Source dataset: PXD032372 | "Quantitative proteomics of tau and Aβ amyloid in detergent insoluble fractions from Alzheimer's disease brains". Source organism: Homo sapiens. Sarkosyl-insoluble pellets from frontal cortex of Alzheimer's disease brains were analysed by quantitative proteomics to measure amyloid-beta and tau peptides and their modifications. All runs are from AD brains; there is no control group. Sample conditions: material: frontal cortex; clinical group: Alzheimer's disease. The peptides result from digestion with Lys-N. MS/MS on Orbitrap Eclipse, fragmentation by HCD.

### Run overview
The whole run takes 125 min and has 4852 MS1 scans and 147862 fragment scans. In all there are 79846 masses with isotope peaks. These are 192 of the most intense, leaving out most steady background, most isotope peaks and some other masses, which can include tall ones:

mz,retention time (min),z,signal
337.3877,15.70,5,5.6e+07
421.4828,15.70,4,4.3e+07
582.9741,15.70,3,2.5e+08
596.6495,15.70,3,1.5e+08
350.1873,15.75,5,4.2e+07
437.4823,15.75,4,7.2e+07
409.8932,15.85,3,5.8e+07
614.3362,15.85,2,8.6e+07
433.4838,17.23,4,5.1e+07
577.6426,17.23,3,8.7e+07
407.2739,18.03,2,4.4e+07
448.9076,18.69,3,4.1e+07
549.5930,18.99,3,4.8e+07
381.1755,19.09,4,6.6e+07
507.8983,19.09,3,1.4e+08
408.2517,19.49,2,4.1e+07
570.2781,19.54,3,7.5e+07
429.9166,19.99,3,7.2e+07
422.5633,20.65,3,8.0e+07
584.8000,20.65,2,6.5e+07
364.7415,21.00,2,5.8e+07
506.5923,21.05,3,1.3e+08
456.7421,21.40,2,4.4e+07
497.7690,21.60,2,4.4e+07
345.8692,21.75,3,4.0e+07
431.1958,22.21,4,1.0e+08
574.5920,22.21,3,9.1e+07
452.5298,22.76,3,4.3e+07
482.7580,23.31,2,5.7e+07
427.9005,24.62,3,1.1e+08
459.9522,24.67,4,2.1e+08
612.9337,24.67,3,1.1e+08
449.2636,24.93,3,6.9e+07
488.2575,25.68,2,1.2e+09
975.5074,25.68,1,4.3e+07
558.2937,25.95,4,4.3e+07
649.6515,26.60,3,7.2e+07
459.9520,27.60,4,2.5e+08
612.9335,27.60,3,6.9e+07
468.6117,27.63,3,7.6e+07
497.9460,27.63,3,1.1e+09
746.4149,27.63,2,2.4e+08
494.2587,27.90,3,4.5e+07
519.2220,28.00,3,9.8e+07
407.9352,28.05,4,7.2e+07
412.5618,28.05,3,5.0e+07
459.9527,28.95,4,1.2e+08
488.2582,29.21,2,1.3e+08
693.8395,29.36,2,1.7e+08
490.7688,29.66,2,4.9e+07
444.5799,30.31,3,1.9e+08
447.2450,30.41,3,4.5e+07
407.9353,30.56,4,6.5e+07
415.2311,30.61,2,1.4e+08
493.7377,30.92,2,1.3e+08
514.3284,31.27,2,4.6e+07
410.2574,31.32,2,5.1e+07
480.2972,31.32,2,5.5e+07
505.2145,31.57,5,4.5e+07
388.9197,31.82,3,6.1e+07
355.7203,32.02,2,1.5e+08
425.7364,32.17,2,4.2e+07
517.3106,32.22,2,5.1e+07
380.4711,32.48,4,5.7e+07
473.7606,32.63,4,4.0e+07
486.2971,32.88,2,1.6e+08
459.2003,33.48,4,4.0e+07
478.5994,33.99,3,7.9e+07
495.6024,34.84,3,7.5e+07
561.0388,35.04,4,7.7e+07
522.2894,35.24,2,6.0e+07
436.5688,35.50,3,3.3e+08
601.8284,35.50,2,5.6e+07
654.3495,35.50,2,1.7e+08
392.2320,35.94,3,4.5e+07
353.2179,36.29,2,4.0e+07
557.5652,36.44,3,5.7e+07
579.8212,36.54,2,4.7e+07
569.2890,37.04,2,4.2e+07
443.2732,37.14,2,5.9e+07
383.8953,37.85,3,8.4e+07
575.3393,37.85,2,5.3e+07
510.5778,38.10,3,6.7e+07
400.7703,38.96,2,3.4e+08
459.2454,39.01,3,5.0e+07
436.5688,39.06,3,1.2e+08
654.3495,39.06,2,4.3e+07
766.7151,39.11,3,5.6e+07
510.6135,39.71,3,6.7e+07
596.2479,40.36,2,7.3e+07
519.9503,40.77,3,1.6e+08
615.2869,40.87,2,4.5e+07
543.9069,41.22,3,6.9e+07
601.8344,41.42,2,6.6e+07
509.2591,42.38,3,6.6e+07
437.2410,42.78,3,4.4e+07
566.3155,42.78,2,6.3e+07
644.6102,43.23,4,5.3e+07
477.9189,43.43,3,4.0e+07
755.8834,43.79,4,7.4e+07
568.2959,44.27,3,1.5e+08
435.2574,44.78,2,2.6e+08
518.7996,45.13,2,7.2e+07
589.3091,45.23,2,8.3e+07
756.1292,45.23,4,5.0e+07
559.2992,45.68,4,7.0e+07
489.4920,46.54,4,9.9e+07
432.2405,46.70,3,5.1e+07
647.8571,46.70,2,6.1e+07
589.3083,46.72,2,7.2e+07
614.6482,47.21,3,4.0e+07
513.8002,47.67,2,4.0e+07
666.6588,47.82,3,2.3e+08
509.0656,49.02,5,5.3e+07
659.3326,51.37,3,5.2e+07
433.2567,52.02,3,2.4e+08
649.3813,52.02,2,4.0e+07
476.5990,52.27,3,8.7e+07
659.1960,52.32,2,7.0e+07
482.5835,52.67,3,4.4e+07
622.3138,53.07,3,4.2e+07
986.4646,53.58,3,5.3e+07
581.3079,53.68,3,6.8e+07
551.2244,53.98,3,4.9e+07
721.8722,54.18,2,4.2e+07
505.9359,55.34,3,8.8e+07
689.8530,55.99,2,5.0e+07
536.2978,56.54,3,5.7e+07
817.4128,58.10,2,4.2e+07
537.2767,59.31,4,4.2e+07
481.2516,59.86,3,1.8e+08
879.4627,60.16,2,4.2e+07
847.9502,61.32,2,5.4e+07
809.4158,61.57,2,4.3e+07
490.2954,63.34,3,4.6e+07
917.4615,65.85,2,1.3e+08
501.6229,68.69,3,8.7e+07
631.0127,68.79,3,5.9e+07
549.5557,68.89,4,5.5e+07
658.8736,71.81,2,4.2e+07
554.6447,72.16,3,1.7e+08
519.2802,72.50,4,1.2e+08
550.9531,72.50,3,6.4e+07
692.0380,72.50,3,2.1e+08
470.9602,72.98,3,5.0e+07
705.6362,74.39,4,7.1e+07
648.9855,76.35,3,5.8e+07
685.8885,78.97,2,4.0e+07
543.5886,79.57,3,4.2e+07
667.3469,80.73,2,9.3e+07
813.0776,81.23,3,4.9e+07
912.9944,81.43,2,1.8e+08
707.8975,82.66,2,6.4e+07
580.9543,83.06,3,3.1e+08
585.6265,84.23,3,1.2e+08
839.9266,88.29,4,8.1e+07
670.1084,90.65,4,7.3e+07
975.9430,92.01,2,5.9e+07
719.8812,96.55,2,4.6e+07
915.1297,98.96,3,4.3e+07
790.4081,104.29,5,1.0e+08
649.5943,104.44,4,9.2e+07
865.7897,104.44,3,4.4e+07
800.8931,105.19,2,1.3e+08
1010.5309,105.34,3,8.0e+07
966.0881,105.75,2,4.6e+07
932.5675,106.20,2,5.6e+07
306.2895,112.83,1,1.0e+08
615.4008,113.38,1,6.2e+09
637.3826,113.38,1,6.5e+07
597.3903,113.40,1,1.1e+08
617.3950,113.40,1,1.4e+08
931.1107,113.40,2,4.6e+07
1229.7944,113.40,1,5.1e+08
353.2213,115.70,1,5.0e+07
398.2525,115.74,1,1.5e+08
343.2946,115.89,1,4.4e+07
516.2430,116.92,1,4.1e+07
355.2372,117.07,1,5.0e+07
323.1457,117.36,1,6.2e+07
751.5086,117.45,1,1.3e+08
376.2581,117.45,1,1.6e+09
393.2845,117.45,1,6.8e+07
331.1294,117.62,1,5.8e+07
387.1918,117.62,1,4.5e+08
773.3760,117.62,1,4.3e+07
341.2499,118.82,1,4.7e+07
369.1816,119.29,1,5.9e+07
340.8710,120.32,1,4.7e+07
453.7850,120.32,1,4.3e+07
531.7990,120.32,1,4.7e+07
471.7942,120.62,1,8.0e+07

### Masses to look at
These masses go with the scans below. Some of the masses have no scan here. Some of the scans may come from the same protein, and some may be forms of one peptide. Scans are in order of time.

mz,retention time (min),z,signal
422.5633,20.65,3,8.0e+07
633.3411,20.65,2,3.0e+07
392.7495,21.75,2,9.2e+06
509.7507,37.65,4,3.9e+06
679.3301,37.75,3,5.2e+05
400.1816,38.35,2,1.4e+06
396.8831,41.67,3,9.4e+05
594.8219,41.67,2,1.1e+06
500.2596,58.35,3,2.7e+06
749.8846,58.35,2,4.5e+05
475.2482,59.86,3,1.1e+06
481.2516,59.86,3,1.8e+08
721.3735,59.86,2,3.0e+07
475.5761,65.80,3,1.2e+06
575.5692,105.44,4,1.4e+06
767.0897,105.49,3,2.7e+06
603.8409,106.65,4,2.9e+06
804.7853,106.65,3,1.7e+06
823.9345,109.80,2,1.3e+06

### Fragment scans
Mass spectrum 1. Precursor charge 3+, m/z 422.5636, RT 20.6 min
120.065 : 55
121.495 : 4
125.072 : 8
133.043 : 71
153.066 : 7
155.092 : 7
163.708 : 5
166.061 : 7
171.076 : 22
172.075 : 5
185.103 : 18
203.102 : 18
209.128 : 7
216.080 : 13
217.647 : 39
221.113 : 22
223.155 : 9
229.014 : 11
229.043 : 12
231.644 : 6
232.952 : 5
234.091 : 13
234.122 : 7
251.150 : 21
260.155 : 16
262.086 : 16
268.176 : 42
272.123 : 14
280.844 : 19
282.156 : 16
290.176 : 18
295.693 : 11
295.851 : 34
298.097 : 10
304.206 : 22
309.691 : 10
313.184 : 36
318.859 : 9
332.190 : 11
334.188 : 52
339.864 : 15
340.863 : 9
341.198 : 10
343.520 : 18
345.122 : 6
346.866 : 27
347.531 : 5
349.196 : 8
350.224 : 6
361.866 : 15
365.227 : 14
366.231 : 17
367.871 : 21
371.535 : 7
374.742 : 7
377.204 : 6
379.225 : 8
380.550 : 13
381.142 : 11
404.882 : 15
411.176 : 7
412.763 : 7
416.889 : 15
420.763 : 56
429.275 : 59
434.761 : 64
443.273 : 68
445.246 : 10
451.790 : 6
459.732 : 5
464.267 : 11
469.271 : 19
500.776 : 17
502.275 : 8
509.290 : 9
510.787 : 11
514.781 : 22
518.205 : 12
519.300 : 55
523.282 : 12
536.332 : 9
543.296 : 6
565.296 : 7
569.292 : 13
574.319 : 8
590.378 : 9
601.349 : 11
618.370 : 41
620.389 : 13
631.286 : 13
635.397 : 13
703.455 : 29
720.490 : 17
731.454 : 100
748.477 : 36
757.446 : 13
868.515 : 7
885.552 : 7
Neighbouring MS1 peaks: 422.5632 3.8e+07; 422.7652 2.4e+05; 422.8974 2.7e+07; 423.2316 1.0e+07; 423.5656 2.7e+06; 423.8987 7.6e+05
Peak identities:
| m/z | ion |
|---|---|
| 120.065 | y1 +T |
| 221.113 | y2 +T |
| 381.142 | y3 +C[+57.0215] |
| 518.205 | y4 +H |
| 631.286 | y5 +L |
| 569.292 | y10^2 |
| 536.332 | b5 |
| 635.397 | b6 +V |
| 748.477 | b7 +L |
| 374.742 | b7^2 |
| 885.552 | b8 +H |
| 443.273 | b8^2 |
| 523.282 | b9^2 +C[+57.0215] |
| 203.102 | y2-H2O |
| 268.176 | b2-NH3 |
| 365.227 | b3-NH3 |
| 231.644 | b4-NH3^2 |
| 519.300 | b5-NH3 |
| 260.155 | b5-NH3^2 |
| 618.370 | b6-NH3 |
| 309.691 | b6-NH3^2 |
| 731.454 | b7-NH3 |
| 366.231 | b7-NH3^2 |
| 868.515 | b8-NH3 |
| 434.761 | b8-NH3^2 |
| 514.781 | b9-NH3^2 |
| 565.296 | b10-NH3^2 |
| 720.490 | a7 |
| 416.889 | parent-NH3^3 |
| 133.043 | imm(C(cam)) |
Rank 1: KRPPGVLHC[+57.0215]TT
Match confidence: secure
Protein: 2',3'-cyclic-nucleotide 3'-phosphodiesterase (CNP, P09543)

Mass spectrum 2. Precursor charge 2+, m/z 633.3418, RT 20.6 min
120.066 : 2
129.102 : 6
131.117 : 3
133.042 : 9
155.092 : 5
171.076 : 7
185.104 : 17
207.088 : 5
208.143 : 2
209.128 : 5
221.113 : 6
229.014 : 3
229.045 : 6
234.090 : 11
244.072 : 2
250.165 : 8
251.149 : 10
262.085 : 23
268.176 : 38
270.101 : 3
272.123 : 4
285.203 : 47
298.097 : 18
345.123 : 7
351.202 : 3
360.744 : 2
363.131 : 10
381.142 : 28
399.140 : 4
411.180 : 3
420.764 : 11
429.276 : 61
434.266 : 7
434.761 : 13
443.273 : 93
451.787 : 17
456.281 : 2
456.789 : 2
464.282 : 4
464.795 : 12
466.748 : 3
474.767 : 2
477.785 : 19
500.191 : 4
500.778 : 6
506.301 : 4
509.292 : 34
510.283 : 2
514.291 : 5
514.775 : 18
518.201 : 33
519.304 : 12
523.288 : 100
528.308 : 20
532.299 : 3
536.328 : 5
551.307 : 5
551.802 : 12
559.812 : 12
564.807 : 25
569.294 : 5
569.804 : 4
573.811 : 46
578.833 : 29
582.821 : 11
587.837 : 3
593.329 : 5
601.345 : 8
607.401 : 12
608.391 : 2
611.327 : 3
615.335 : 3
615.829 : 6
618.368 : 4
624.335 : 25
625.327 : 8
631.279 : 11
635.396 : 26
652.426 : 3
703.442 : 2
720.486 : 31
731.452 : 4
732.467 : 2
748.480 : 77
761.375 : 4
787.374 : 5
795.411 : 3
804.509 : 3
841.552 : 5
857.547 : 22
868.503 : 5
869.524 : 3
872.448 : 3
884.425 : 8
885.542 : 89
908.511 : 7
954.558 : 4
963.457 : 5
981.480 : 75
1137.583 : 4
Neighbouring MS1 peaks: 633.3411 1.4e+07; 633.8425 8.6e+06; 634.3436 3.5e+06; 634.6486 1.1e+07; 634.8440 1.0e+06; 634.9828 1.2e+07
The same neutral mass as scan 1, in a different charge state and at about the same time. The peaks in common include scan 1's b8^2, b9^2, y1, y2, y3, y4, y5 and y10^2.
Peak identities:
| m/z | ion |
|---|---|
| 120.066 | y1 +T |
| 221.113 | y2 +T |
| 381.142 | y3 +C[+57.0215] |
| 518.201 | y4 +H |
| 631.279 | y5 +L |
| 787.374 | y7 +GV |
| 884.425 | y8 +P |
| 981.480 | y9 +P |
| 1137.583 | y10 +R |
| 569.294 | y10^2 |
| 285.203 | b2 +KR |
| 536.328 | b5 +PPG |
| 635.396 | b6 +V |
| 748.480 | b7 +L |
| 885.542 | b8 +H |
| 443.273 | b8^2 |
| 523.288 | b9^2 +C[+57.0215] |
| 573.811 | b10^2 +T |
| 363.131 | y3-H2O |
| 500.191 | y4-H2O |
| 268.176 | b2-NH3 |
| 519.304 | b5-NH3 |
| 618.368 | b6-NH3 |
| 731.452 | b7-NH3 |
| 434.266 | b8-H2O^2 |
| 434.761 | b8-NH3^2 |
| 514.775 | b9-NH3^2 |
| 564.807 | b10-H2O^2 |
| 607.401 | a6 |
| 720.486 | a7 |
| 857.547 | a8 |
| 624.335 | parent-H2O^2 |
| 234.090 | internal C[+57.0215]T-CO |
| 244.072 | internal C[+57.0215]T-H2O |
| 251.149 | internal LH |
| 262.085 | internal C[+57.0215]T |
| 270.101 | internal HC[+57.0215]-CO |
| 298.097 | internal HC[+57.0215] |
| 351.202 | internal PPGV |
| 399.140 | internal HC[+57.0215]T |
| 411.180 | internal LHC[+57.0215] |
| 464.282 | internal PPGVL |
| 601.345 | internal PPGVLH |
| 133.042 | imm(C(cam)) |
Rank 1: KRPPGVLHC[+57.0215]TT
Match confidence: secure
Protein: 2',3'-cyclic-nucleotide 3'-phosphodiesterase (CNP, P09543)

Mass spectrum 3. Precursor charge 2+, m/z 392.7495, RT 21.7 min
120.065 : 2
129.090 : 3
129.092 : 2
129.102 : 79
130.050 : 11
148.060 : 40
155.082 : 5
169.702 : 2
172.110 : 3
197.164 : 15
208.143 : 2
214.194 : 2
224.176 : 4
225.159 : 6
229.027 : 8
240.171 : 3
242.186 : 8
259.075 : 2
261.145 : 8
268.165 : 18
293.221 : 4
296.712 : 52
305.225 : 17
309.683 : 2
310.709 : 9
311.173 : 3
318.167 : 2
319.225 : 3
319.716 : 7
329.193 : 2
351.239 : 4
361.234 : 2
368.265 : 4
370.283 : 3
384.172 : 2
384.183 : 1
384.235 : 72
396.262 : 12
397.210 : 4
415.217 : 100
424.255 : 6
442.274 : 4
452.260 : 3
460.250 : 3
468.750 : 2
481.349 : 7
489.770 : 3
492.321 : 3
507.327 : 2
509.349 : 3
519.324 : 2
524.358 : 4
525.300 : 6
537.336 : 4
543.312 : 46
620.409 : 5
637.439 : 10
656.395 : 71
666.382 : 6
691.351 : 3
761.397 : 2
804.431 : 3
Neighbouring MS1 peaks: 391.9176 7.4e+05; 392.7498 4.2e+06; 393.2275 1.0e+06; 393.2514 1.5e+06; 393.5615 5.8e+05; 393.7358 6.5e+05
Peak identities:
| m/z | ion |
|---|---|
| 148.060 | y1 +E |
| 261.145 | y2 +L |
| 318.167 | y3 +G |
| 415.217 | y4 +P |
| 543.312 | y5 +K |
| 656.395 | y6 +L |
| 242.186 | b2 +KL |
| 370.283 | b3 +K |
| 524.358 | b5 +PG |
| 637.439 | b6 +L |
| 319.225 | b6^2 |
| 130.050 | y1-H2O |
| 397.210 | y4-H2O |
| 525.300 | y5-H2O |
| 224.176 | b2-H2O |
| 225.159 | b2-NH3 |
| 507.327 | b5-NH3 |
| 620.409 | b6-NH3 |
| 310.709 | b6-NH3^2 |
| 214.194 | a2 |
| 384.235 | parent-NH3^2 |
| 155.082 | internal PG |
| 268.165 | internal PGL |
| 396.262 | internal LKPG |
Rank 1: KLKPGLE
Match confidence: secure
Protein: 2',3'-cyclic-nucleotide 3'-phosphodiesterase (CNP, P09543)

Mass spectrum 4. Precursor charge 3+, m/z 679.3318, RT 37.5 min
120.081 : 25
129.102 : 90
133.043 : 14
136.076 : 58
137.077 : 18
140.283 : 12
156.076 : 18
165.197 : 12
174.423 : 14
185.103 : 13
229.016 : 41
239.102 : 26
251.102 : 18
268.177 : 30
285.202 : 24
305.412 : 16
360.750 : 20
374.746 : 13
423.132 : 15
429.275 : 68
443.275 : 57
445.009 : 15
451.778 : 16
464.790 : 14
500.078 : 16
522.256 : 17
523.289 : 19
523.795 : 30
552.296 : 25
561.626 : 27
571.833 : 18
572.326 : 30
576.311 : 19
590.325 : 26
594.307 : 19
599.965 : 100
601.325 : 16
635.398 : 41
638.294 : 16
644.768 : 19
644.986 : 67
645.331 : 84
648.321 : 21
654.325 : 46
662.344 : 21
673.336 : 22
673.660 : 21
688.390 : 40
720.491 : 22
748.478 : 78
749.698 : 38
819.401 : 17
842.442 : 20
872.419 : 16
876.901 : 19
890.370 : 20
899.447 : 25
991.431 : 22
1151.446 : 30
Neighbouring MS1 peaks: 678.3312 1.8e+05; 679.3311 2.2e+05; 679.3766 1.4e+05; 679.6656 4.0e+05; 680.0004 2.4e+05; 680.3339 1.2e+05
Against scan 2, this peptide measures about 770.30 Da heavier. The peaks in common include scan 2's b2, b6, b7, b8^2 and b9^2. Shifted by that mass: that scan's y1 to 890.370 (y7 here), y3 to 1151.446 (y9 here).
Peak identities:
| m/z | ion |
|---|---|
| 239.102 | y2 +YG |
| 890.370 | y7 |
| 1151.446 | y9 +C[+57.0215]T |
| 285.202 | b2 +KR |
| 635.398 | b6 |
| 748.478 | b7 +L |
| 374.746 | b7^2 |
| 443.275 | b8^2 +H |
| 523.289 | b9^2 +C[+57.0215] |
| 688.390 | b12^2 +TTK |
| 899.447 | b15^2 +FC[+57.0215]D |
| 268.177 | b2-NH3 |
| 720.491 | a7 |
| 673.336 | parent-H2O^3 |
| 673.660 | parent-NH3^3 |
| 423.132 | internal FC[+57.0215]D |
| 120.081 | imm(F) |
| 133.043 | imm(C(cam)) |
| 136.076 | imm(Y) |
Rank 1: KRPPGVLHC[+57.0215]TTKFC[+57.0215]DYG
Match confidence: secure
Protein: 2',3'-cyclic-nucleotide 3'-phosphodiesterase (CNP, P09543)

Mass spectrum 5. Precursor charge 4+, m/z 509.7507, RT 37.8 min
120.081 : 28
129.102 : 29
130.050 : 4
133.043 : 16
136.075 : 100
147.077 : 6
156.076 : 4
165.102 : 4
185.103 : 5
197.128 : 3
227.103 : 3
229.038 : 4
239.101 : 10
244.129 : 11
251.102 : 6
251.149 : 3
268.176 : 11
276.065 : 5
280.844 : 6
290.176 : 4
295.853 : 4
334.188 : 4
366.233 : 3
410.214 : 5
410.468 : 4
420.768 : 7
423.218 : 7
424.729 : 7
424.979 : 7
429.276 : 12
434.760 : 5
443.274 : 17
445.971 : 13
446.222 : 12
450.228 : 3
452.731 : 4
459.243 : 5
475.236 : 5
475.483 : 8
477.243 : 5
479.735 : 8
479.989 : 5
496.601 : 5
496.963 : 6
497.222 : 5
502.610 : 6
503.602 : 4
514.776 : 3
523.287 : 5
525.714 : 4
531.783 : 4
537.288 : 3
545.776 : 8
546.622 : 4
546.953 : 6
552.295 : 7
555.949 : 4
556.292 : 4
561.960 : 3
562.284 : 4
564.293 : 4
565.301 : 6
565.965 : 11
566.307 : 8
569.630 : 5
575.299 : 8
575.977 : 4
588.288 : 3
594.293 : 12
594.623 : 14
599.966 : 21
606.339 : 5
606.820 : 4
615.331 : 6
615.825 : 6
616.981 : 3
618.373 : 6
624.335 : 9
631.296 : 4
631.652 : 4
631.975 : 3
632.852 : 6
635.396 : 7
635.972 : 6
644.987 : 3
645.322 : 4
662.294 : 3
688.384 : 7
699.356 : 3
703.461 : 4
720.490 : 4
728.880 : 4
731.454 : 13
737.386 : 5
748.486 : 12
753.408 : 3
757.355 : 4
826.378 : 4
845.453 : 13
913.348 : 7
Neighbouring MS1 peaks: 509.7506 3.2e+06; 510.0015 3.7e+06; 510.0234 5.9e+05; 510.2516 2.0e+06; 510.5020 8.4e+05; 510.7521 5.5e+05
The same neutral mass as scan 4, in a different charge state and at about the same time. Shared peaks include that scan's b6, b7, b8^2, b9^2, b12^2 and y2.
Peak identities:
| m/z | ion |
|---|---|
| 239.101 | y2 +YG |
| 635.396 | b6 |
| 748.486 | b7 +L |
| 443.274 | b8^2 +H |
| 295.853 | b8^3 |
| 523.287 | b9^2 +C[+57.0215] |
| 624.335 | b11^2 +TT |
| 688.384 | b12^2 +K |
| 599.966 | b15^3 +FC[+57.0215]D |
| 268.176 | b2-NH3 |
| 618.373 | b6-NH3 |
| 731.454 | b7-NH3 |
| 366.233 | b7-NH3^2 |
| 434.760 | b8-NH3^2 |
| 514.776 | b9-NH3^2 |
| 565.301 | b10-NH3^2 |
| 615.331 | b11-H2O^2 |
| 615.825 | b11-NH3^2 |
| 753.408 | b13-NH3^2 |
| 720.490 | a7 |
| 120.081 | imm(F) |
| 133.043 | imm(C(cam)) |
| 136.075 | imm(Y) |
Rank 1: KRPPGVLHC[+57.0215]TTKFC[+57.0215]DYG
Match confidence: probable
Protein: 2',3'-cyclic-nucleotide 3'-phosphodiesterase (CNP, P09543)

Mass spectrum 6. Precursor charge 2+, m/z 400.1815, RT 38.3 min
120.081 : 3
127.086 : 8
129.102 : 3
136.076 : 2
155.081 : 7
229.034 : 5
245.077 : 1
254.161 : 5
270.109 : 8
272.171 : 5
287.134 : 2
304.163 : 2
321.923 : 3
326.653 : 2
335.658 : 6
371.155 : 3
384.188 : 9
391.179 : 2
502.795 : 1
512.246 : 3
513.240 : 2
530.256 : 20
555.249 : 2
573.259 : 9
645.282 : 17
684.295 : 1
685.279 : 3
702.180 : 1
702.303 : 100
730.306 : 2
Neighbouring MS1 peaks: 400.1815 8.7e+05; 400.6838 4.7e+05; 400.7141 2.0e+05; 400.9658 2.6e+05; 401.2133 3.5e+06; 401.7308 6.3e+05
Peak identities:
| m/z | ion |
|---|---|
| 304.163 | y2 +RE |
| 530.256 | y4 +EP |
| 645.282 | y5 +D |
| 702.303 | y6 +G |
| 155.081 | b2 +PG |
| 270.109 | b3 +D |
| 326.653 | b6^2 +EPR |
| 287.134 | y2-NH3 |
| 384.188 | y3-NH3 |
| 512.246 | y4-H2O |
| 684.295 | y6-H2O |
| 685.279 | y6-NH3 |
| 127.086 | a2 |
| 391.179 | parent-H2O^2 |
| 245.077 | internal DE |
| 254.161 | internal PR |
Rank 1: PGDEPRE
Match confidence: probable
Protein: 2',3'-cyclic-nucleotide 3'-phosphodiesterase (CNP, P09543)

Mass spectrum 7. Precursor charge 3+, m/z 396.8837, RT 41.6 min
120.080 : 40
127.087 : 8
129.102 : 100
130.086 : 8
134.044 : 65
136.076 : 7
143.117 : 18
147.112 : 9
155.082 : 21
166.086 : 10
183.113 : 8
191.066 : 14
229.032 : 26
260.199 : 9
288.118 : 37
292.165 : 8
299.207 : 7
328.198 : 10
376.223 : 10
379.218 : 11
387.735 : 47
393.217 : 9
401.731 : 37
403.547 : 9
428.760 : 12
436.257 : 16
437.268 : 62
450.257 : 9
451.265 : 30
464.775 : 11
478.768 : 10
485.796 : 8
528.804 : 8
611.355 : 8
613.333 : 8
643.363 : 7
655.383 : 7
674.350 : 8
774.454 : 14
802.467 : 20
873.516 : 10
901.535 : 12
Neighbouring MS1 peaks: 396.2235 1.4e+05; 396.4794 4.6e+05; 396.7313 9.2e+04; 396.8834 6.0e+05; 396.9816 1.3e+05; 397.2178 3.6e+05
Peak identities:
| m/z | ion |
|---|---|
| 134.044 | y1 +D |
| 191.066 | y2 +G |
| 288.118 | y3 +P |
| 655.383 | b5 |
| 328.198 | b5^2 |
| 401.731 | b6^2 +F |
| 451.265 | b7^2 +V |
| 393.217 | b6-NH3^2 |
| 120.080 | imm(F) |
Rank 1: KELRQFVPGD
Match confidence: secure
Protein: 2',3'-cyclic-nucleotide 3'-phosphodiesterase (CNP, P09543)

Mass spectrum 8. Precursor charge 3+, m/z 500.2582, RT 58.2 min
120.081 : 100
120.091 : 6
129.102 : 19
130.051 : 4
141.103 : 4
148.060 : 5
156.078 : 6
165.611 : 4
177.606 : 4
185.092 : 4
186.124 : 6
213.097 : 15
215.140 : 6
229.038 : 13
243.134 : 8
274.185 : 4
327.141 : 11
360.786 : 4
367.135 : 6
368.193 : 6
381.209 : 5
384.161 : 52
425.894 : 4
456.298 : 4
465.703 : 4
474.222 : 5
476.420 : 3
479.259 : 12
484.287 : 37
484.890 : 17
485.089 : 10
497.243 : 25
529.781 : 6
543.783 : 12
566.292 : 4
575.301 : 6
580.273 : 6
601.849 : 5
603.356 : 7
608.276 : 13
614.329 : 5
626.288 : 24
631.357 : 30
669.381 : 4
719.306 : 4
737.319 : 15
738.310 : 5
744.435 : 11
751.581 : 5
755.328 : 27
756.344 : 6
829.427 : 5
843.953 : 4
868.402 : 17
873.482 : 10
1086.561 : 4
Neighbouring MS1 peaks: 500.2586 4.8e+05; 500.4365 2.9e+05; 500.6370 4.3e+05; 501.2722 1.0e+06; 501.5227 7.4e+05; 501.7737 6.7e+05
Peak identities:
| m/z | ion |
|---|---|
| 213.097 | y1 +H[+57.0215] |
| 327.141 | y2 +N |
| 384.161 | y3 +G |
| 497.243 | y4 +L |
| 626.288 | y5 +E |
| 755.328 | y6 +E |
| 868.402 | y7 +L |
| 484.287 | b5 |
| 631.357 | b6 +F |
| 744.435 | b7 +L |
| 873.482 | b8 +E |
| 367.135 | y3-NH3 |
| 608.276 | y5-H2O |
| 737.319 | y6-H2O |
| 738.310 | y6-NH3 |
| 120.081 | b3-H2O^2 |
| 368.193 | b4-NH3 |
| 614.329 | b6-NH3 |
| 603.356 | a6 |
| 215.140 | internal LE-CO |
| 243.134 | internal LE |
Rank 1: KAGQVFLEELGNH[+57.0215]
Match confidence: favoured
Protein: 2',3'-cyclic-nucleotide 3'-phosphodiesterase (CNP, P09543), if the peptide is right

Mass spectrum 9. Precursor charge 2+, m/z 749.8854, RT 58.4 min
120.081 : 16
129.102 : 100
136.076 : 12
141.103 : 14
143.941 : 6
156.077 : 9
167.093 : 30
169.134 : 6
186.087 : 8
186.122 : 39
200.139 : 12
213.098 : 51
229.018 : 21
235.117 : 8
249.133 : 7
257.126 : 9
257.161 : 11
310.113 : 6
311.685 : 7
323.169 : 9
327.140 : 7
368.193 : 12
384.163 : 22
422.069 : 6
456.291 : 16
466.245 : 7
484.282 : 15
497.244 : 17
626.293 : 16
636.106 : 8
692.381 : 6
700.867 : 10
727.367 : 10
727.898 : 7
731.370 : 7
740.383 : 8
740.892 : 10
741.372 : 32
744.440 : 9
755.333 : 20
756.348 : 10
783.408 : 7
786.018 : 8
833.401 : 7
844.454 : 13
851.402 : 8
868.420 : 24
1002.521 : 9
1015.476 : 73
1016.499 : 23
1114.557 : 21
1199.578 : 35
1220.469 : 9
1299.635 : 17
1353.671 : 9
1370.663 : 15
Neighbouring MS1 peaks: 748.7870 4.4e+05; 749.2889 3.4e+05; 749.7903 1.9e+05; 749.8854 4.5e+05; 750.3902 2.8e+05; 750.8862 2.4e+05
Peak identities:
| m/z | ion |
|---|---|
| 213.098 | y1 +H[+57.0215] |
| 327.140 | y2 +N |
| 384.163 | y3 +G |
| 497.244 | y4 +L |
| 626.293 | y5 +E |
| 755.333 | y6 +E |
| 868.420 | y7 +L |
| 1015.476 | y8 +F |
| 1114.557 | y9 +V |
| 1299.635 | y11 +GQ |
| 1370.663 | y12 +A |
| 200.139 | b2 +KA |
| 257.161 | b3 +G |
| 484.282 | b5 +QV |
| 744.440 | b7 +FL |
| 1002.521 | b9 +EE |
| 310.113 | y2-NH3 |
| 851.402 | y7-NH3 |
| 368.193 | b4-NH3 |
| 456.291 | a5 |
| 740.892 | parent-H2O^2 |
| 741.372 | parent-NH3^2 |
| 186.087 | internal GQ |
| 257.126 | internal AGQ |
| 120.081 | imm(F) |
Rank 1: KAGQVFLEELGNH[+57.0215]
Match confidence: favoured
Protein: 2',3'-cyclic-nucleotide 3'-phosphodiesterase (CNP, P09543), if the peptide is right

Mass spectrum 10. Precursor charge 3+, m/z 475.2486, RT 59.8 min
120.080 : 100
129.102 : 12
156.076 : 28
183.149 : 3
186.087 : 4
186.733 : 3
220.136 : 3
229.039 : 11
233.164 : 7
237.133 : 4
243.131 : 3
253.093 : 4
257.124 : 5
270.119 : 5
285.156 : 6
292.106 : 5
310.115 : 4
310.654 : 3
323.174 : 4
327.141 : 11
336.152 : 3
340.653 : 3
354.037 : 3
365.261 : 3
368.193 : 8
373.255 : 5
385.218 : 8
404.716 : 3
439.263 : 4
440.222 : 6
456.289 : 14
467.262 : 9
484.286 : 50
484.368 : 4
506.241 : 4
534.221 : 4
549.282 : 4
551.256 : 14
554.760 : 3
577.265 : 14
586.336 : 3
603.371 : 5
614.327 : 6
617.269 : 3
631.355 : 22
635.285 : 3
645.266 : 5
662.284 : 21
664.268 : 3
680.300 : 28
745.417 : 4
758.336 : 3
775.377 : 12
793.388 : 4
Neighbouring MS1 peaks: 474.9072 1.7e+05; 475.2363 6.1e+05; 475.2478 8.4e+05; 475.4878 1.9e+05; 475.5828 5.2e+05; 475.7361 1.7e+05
Peak identities:
| m/z | ion |
|---|---|
| 156.076 | y1 +H |
| 270.119 | y2 +N |
| 327.141 | y3 +G |
| 440.222 | y4 +L |
| 551.256 | y5 +E[-18.0106] |
| 680.300 | y6 +E |
| 340.653 | y6^2 |
| 793.388 | y7 +L |
| 385.218 | b4 |
| 484.286 | b5 +V |
| 631.355 | b6 +F |
| 253.093 | y2-NH3 |
| 310.115 | y3-NH3 |
| 662.284 | y6-H2O |
| 775.377 | y7-H2O |
| 120.080 | b3-H2O^2 |
| 368.193 | b4-NH3 |
| 467.262 | b5-NH3 |
| 614.327 | b6-NH3 |
| 456.289 | a5 |
| 186.087 | internal GQ |
| 257.124 | internal AGQ |
| 285.156 | internal GQV |
Rank 1: KAGQVFLEE[-18.0106]LGNH
Match confidence: favoured
Lower-ranked matches: KAGQVFLE[-18.0106]ELGNH, outside chance
These differ only in where the modification sits.
Protein: 2',3'-cyclic-nucleotide 3'-phosphodiesterase (CNP, P09543)

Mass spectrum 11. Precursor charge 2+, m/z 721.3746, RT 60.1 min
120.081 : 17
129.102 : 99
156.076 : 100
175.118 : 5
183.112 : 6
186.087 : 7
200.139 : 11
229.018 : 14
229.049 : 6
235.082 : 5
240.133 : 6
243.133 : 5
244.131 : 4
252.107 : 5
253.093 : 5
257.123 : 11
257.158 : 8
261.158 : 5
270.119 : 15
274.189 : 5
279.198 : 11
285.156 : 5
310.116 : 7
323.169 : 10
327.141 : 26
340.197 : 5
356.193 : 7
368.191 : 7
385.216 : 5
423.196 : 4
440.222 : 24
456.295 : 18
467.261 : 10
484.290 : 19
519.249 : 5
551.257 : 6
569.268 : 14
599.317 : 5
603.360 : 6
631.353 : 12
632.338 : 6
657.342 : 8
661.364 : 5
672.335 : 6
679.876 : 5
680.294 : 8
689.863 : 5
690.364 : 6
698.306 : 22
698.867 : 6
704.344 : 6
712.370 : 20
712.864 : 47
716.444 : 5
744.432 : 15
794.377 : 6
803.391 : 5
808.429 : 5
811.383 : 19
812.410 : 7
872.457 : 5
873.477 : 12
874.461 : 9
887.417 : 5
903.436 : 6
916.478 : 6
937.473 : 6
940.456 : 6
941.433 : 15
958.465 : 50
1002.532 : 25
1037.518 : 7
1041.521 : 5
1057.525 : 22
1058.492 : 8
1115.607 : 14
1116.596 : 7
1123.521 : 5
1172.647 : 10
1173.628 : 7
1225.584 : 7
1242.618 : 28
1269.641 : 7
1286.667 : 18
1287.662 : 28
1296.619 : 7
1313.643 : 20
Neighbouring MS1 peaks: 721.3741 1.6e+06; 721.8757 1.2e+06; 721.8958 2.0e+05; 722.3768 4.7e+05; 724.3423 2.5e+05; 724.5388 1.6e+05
Peak identities:
| m/z | ion |
|---|---|
| 156.076 | y1 +H |
| 270.119 | y2 +N |
| 327.141 | y3 +G |
| 440.222 | y4 +L |
| 569.268 | y5 +E |
| 698.306 | y6 +E |
| 811.383 | y7 +L |
| 958.465 | y8 +F |
| 1057.525 | y9 +V |
| 1242.618 | y11 +GQ |
| 1313.643 | y12 +A |
| 200.139 | b2 +KA |
| 257.158 | b3 +G |
| 385.216 | b4 +Q |
| 484.290 | b5 +V |
| 631.353 | b6 +F |
| 744.432 | b7 +L |
| 873.477 | b8 +E |
| 1002.532 | b9 +E |
| 1115.607 | b10 +L |
| 1172.647 | b11 +G |
| 1286.667 | b12 +N |
| 252.107 | y2-H2O |
| 253.093 | y2-NH3 |
| 310.116 | y3-NH3 |
| 423.196 | y4-NH3 |
| 551.257 | y5-H2O |
| 680.294 | y6-H2O |
| 794.377 | y7-NH3 |
| 940.456 | y8-H2O |
| 941.433 | y8-NH3 |
| 1225.584 | y11-NH3 |
| 1296.619 | y12-NH3 |
| 183.112 | b2-NH3 |
| 240.133 | b3-NH3 |
| 368.191 | b4-NH3 |
| 467.261 | b5-NH3 |
| 1269.641 | b12-NH3 |
| 603.360 | a6 |
| 716.444 | a7 |
| 712.370 | parent-H2O^2 |
| 712.864 | parent-NH3^2 |
| 186.087 | internal GQ |
| 243.133 | internal LE |
| 257.123 | internal AGQ |
| 261.158 | internal FL |
| 285.156 | internal GQV |
| 356.193 | internal AGQV |
| 120.081 | imm(F) |
| 1287.662 | b12 M+1 |
Rank 1: KAGQVFLEELGNH
Match confidence: secure
Protein: 2',3'-cyclic-nucleotide 3'-phosphodiesterase (CNP, P09543)

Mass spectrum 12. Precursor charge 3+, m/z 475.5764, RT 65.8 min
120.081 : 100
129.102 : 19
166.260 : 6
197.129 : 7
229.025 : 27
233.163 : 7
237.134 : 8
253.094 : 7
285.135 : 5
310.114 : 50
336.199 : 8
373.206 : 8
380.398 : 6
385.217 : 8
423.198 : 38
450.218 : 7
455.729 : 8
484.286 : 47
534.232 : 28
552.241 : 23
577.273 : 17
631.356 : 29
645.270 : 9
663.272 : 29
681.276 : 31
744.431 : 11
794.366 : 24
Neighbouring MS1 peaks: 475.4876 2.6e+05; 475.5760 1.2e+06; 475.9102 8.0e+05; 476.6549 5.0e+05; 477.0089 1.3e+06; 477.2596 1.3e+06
Compared with scan 11, the neutral mass is about 17.03 Da lighter. The peaks in common include scan 11's b4, b5, b6 and b7. Moved by the same mass: scan 11's y2 to 253.094, y3 to 310.114, y4 to 423.198, y5 to 552.241, y6 to 681.276.
Peak identities:
| m/z | ion |
|---|---|
| 253.094 | y2 +N[-17.0265]H |
| 310.114 | y3 +G |
| 423.198 | y4 +L |
| 552.241 | y5 +E |
| 681.276 | y6 +E |
| 794.366 | y7 +L |
| 385.217 | b4 |
| 484.286 | b5 +V |
| 631.356 | b6 +F |
| 744.431 | b7 +L |
| 534.232 | y5-H2O |
| 663.272 | y6-H2O |
| 120.081 | b3-H2O^2 |
Rank 1: KAGQVFLEELGN[-17.0265]H
Match confidence: favoured
Protein: 2',3'-cyclic-nucleotide 3'-phosphodiesterase (CNP, P09543), if the peptide is right

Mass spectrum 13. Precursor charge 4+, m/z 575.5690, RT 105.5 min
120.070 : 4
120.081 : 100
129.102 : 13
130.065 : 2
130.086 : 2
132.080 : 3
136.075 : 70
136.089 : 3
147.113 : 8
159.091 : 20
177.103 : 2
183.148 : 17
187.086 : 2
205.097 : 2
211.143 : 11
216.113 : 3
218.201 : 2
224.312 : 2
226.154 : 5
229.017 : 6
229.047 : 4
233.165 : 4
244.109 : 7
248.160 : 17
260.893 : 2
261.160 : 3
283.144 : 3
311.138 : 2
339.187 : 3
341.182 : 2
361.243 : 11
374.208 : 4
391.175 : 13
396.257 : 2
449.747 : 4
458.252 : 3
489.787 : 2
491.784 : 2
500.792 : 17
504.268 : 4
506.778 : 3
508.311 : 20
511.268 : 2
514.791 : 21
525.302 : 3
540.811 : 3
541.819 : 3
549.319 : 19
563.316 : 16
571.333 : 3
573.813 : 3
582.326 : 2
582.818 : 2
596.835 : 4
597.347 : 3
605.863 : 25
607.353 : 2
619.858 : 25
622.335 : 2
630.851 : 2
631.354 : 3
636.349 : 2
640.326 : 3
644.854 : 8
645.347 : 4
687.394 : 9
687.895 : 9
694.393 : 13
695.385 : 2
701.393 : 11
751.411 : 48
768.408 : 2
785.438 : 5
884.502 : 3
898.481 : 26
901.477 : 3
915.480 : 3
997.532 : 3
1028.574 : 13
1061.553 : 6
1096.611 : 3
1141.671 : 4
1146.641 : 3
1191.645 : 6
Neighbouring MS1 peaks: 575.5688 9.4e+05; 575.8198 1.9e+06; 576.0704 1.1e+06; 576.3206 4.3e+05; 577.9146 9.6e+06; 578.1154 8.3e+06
Peak identities:
| m/z | ion |
|---|---|
| 147.113 | y1 +K |
| 248.160 | y2 +T |
| 361.243 | y3 +L |
| 508.311 | y4 +F |
| 694.393 | y5 +W |
| 751.411 | y6 +G |
| 898.481 | y7 +F |
| 449.747 | y7^2 |
| 1061.553 | y8 +Y |
| 636.349 | y10^2 +PL |
| 226.154 | b2 +KP |
| 396.257 | b4 +GL |
| 525.302 | b5 +E |
| 915.480 | b8 +KDF |
| 458.252 | b8^2 |
| 1028.574 | b9 +L |
| 514.791 | b9^2 |
| 563.316 | b10^2 +P |
| 619.858 | b11^2 +L |
| 701.393 | b12^2 +Y |
| 129.102 | y1-H2O |
| 130.086 | y1-NH3 |
| 339.187 | y5-NH3^2 |
| 177.103 | internal FG-CO |
| 183.148 | internal LP-CO |
| 205.097 | internal FG |
| 211.143 | internal LP |
| 216.113 | internal GW-CO |
| 233.165 | internal FL-CO |
| 244.109 | internal GW |
| 261.160 | internal FL |
| 283.144 | internal YF-CO |
| 311.138 | internal YF |
| 374.208 | internal PLY |
| 391.175 | internal FGW |
| 640.326 | internal PGLEKD |
| 120.081 | imm(F) |
| 136.075 | imm(Y) |
| 159.091 | imm(W) |
Rank 1: KPGLEKDFLPLYFGWFLTK
Match confidence: secure
Protein: 2',3'-cyclic-nucleotide 3'-phosphodiesterase (CNP, P09543)

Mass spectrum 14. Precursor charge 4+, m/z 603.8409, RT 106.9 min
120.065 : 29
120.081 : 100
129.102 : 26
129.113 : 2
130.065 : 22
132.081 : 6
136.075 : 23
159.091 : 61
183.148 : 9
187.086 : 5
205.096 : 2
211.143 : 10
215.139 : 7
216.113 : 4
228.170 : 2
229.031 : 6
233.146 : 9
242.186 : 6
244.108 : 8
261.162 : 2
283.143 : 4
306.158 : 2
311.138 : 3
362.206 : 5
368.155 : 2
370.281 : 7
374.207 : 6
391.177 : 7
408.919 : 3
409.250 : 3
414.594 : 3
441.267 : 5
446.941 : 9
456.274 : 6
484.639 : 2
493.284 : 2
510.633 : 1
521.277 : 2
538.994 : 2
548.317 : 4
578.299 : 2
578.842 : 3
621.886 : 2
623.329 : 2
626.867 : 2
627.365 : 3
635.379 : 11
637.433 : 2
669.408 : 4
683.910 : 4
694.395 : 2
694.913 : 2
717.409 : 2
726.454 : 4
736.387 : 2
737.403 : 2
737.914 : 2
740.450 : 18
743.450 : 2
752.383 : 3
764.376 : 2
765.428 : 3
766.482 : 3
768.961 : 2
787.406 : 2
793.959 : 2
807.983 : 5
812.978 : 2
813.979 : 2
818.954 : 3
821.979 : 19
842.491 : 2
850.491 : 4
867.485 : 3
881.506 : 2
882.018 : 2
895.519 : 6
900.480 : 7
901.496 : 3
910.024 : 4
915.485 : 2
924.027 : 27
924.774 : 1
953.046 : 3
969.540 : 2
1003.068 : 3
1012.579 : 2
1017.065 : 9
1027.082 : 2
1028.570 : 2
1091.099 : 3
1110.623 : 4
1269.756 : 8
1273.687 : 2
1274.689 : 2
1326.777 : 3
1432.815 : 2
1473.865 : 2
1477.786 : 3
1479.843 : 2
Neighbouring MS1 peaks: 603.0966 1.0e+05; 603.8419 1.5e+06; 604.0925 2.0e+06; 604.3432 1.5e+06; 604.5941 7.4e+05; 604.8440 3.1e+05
Compared with scan 3, the neutral mass is about 1627.85 Da heavier. The peaks in common include scan 3's b2, b3 and b6.
Peak identities:
| m/z | ion |
|---|---|
| 120.065 | y1 +T |
| 233.146 | y2 +L |
| 623.329 | y5 +GWF |
| 242.186 | b2 +KL |
| 370.281 | b3 +K |
| 637.433 | b6 +PGL |
| 766.482 | b7 +E |
| 578.842 | b10^2 +KDF |
| 1269.756 | b11 +L |
| 635.379 | b11^2 |
| 683.910 | b12^2 +P |
| 456.274 | b12^3 |
| 740.450 | b13^2 +L |
| 821.979 | b14^2 +Y |
| 548.317 | b14^3 |
| 895.519 | b15^2 +F |
| 924.027 | b16^2 +G |
| 1017.065 | b17^2 +W |
| 215.139 | y2-H2O |
| 362.206 | y3-H2O |
| 752.383 | y6-H2O |
| 626.867 | b11-NH3^2 |
| 812.978 | b14-H2O^2 |
| 183.148 | internal LP-CO |
| 205.096 | internal FG |
| 211.143 | internal LP |
| 216.113 | internal GW-CO |
| 244.108 | internal GW |
| 261.162 | internal FL |
| 283.143 | internal YF-CO |
| 311.138 | internal YF |
| 374.207 | internal PLY |
| 391.177 | internal FGW |
| 521.277 | internal PLYF |
| 578.299 | internal PLYFG |
| 764.376 | internal PLYFGW |
| 120.081 | imm(F) |
| 136.075 | imm(Y) |
| 159.091 | imm(W) |
| 627.365 | b11-NH3^2 M+1 |
Rank 1: KLKPGLEKDFLPLYFGWFLT
Match confidence: secure
Protein: 2',3'-cyclic-nucleotide 3'-phosphodiesterase (CNP, P09543)

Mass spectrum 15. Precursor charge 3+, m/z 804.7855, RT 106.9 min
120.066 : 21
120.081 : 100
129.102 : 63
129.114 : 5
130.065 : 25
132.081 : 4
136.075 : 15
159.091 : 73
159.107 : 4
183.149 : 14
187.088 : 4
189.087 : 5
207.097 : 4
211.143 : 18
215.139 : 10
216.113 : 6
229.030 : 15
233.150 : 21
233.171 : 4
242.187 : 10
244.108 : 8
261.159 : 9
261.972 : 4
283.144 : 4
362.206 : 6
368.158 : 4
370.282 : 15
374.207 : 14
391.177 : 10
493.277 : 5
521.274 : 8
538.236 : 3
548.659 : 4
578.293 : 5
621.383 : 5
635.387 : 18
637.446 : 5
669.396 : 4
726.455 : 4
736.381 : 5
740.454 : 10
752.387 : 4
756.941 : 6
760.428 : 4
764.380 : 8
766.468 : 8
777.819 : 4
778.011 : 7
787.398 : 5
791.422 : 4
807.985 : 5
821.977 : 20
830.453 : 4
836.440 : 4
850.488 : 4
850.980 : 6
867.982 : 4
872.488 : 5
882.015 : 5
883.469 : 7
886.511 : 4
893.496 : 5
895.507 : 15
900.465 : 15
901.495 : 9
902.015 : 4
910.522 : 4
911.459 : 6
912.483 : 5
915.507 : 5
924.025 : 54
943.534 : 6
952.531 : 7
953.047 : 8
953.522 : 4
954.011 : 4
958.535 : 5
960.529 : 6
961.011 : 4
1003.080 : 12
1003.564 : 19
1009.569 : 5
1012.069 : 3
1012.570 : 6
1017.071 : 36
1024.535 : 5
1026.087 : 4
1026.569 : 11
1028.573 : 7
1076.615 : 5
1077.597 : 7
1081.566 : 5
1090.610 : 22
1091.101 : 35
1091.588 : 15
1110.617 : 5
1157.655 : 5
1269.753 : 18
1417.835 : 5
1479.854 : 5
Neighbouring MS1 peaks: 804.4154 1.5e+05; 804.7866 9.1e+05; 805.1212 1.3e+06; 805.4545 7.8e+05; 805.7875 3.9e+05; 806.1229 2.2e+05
Same neutral mass as scan 14, in a different charge state and at about the same time. Shared peaks include scan 14's b11^2, b13^2, b14^2, b15^2, b16^2, b17^2, y1 and y2.
Peak identities:
| m/z | ion |
|---|---|
| 120.066 | y1 +T |
| 233.150 | y2 +L |
| 242.187 | b2 +KL |
| 370.282 | b3 +K |
| 637.446 | b6 +PGL |
| 766.468 | b7 +E |
| 1269.753 | b11 |
| 635.387 | b11^2 |
| 740.454 | b13^2 +PL |
| 821.977 | b14^2 +Y |
| 895.507 | b15^2 +F |
| 924.025 | b16^2 +G |
| 1017.071 | b17^2 +W |
| 1090.610 | b18^2 +F |
| 215.139 | y2-H2O |
| 362.206 | y3-H2O |
| 752.387 | y6-H2O |
| 886.511 | b15-H2O^2 |
| 915.507 | b16-NH3^2 |
| 183.149 | internal LP-CO |
| 211.143 | internal LP |
| 216.113 | internal GW-CO |
| 244.108 | internal GW |
| 261.159 | internal FL |
| 374.207 | internal PLY |
| 391.177 | internal FGW |
| 521.274 | internal PLYF |
| 764.380 | internal PLYFGW |
| 120.081 | imm(F) |
| 136.075 | imm(Y) |
| 159.091 | imm(W) |
Rank 1: KLKPGLEKDFLPLYFGWFLT
Match confidence: secure
Protein: 2',3'-cyclic-nucleotide 3'-phosphodiesterase (CNP, P09543)

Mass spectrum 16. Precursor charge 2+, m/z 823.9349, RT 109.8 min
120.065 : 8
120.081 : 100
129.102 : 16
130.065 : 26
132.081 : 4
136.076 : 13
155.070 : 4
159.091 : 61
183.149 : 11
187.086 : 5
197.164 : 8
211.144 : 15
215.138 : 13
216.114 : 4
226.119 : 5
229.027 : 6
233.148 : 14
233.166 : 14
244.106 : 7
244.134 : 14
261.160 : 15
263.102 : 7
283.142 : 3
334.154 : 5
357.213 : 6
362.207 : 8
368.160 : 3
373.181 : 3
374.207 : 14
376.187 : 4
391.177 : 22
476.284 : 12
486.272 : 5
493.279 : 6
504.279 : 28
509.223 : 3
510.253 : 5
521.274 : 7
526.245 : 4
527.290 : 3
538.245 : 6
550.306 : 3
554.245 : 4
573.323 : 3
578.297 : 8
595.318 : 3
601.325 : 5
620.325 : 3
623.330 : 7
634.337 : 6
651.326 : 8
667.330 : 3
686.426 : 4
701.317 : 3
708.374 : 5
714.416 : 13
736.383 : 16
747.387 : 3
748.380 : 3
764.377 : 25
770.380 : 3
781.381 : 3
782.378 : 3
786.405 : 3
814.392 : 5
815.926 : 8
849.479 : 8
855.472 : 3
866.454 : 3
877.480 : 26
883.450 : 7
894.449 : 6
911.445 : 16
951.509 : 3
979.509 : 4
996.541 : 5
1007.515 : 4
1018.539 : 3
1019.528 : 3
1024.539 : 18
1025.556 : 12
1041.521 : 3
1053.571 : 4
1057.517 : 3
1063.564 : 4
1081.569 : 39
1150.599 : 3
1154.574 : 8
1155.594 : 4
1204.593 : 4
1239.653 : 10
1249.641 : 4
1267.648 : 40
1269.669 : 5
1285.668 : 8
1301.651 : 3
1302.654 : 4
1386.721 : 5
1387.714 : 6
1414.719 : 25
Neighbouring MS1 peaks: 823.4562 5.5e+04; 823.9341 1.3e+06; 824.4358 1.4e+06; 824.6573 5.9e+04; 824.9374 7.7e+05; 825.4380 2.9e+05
Compared with scan 14, this peptide measures about 765.48 Da lighter. Shared peaks include scan 14's y1 and y2. Shifted by that mass, divided by the ion's charge: that scan's b11 to 504.279 (b4 here), b17^2 to 634.337 (b10^2 here).
Peak identities:
| m/z | ion |
|---|---|
| 120.065 | y1 +T |
| 233.148 | y2 +L |
| 770.380 | y6 |
| 504.279 | b4 |
| 601.325 | b5 +P |
| 714.416 | b6 +L |
| 877.480 | b7 +Y |
| 1024.539 | b8 +F |
| 1081.569 | b9 +G |
| 1267.648 | b10 +W |
| 634.337 | b10^2 |
| 1414.719 | b11 +F |
| 215.138 | y2-H2O |
| 362.207 | y3-H2O |
| 226.119 | b2-H2O |
| 373.181 | b3-H2O |
| 486.272 | b4-H2O |
| 1007.515 | b8-NH3 |
| 1063.564 | b9-H2O |
| 1249.641 | b10-H2O |
| 476.284 | a4 |
| 686.426 | a6 |
| 849.479 | a7 |
| 1053.571 | a9 |
| 1239.653 | a10 |
| 1386.721 | a11 |
| 183.149 | internal LP-CO |
| 211.144 | internal LP |
| 216.114 | internal GW-CO |
| 233.166 | internal FL-CO |
| 244.106 | internal GW |
| 261.160 | internal FL |
| 263.102 | internal DF |
| 334.154 | internal WF |
| 368.160 | internal YFG |
| 374.207 | internal PLY |
| 376.187 | internal DFL |
| 391.177 | internal FGW |
| 521.274 | internal PLYF |
| 538.245 | internal FGWF |
| 578.297 | internal PLYFG |
| 764.377 | internal PLYFGW |
| 120.081 | imm(F) |
| 136.076 | imm(Y) |
| 159.091 | imm(W) |
| 1387.714 | a11 M+1 |
Rank 1: KDFLPLYFGWFLT
Match confidence: secure
Protein: 2',3'-cyclic-nucleotide 3'-phosphodiesterase (CNP, P09543)

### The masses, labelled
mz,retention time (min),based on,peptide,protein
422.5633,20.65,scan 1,KRPPGVLHC[+57.0215]TT,CNP
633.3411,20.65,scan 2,KRPPGVLHC[+57.0215]TT,CNP
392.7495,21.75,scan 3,KLKPGLE,CNP
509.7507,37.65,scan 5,KRPPGVLHC[+57.0215]TTKFC[+57.0215]DYG,CNP
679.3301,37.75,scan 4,KRPPGVLHC[+57.0215]TTKFC[+57.0215]DYG,CNP
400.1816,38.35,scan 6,PGDEPRE,CNP
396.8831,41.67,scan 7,KELRQFVPGD,CNP
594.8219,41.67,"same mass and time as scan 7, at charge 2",KELRQFVPGD,CNP
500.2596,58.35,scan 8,KAGQVFLEELGNH[+57.0215] (uncertain),"CNP, if the peptide is right"
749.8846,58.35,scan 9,KAGQVFLEELGNH[+57.0215] (uncertain),"CNP, if the peptide is right"
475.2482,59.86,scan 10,KAGQVFLEE[-18.0106]LGNH (site uncertain),CNP
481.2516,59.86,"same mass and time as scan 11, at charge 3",KAGQVFLEELGNH,CNP
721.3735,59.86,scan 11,KAGQVFLEELGNH,CNP
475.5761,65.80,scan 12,KAGQVFLEELGN[-17.0265]H (uncertain),"CNP, if the peptide is right"
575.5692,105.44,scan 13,KPGLEKDFLPLYFGWFLTK,CNP
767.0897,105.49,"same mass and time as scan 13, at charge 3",KPGLEKDFLPLYFGWFLTK,CNP
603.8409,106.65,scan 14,KLKPGLEKDFLPLYFGWFLT,CNP
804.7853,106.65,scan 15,KLKPGLEKDFLPLYFGWFLT,CNP
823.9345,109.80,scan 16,KDFLPLYFGWFLT,CNP

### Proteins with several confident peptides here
- Scans 1, 2, 3, 4, 5, 6, 7, 10, 11, 13, 14, 15 and 16: 9 peptides of 2',3'-cyclic-nucleotide 3'-phosphodiesterase (CNP, P09543). These scans cover residues 176-196, 204-216, 221-234 and 244-260 of its 421 residues. Scans 8, 9 and 12 may belong here too.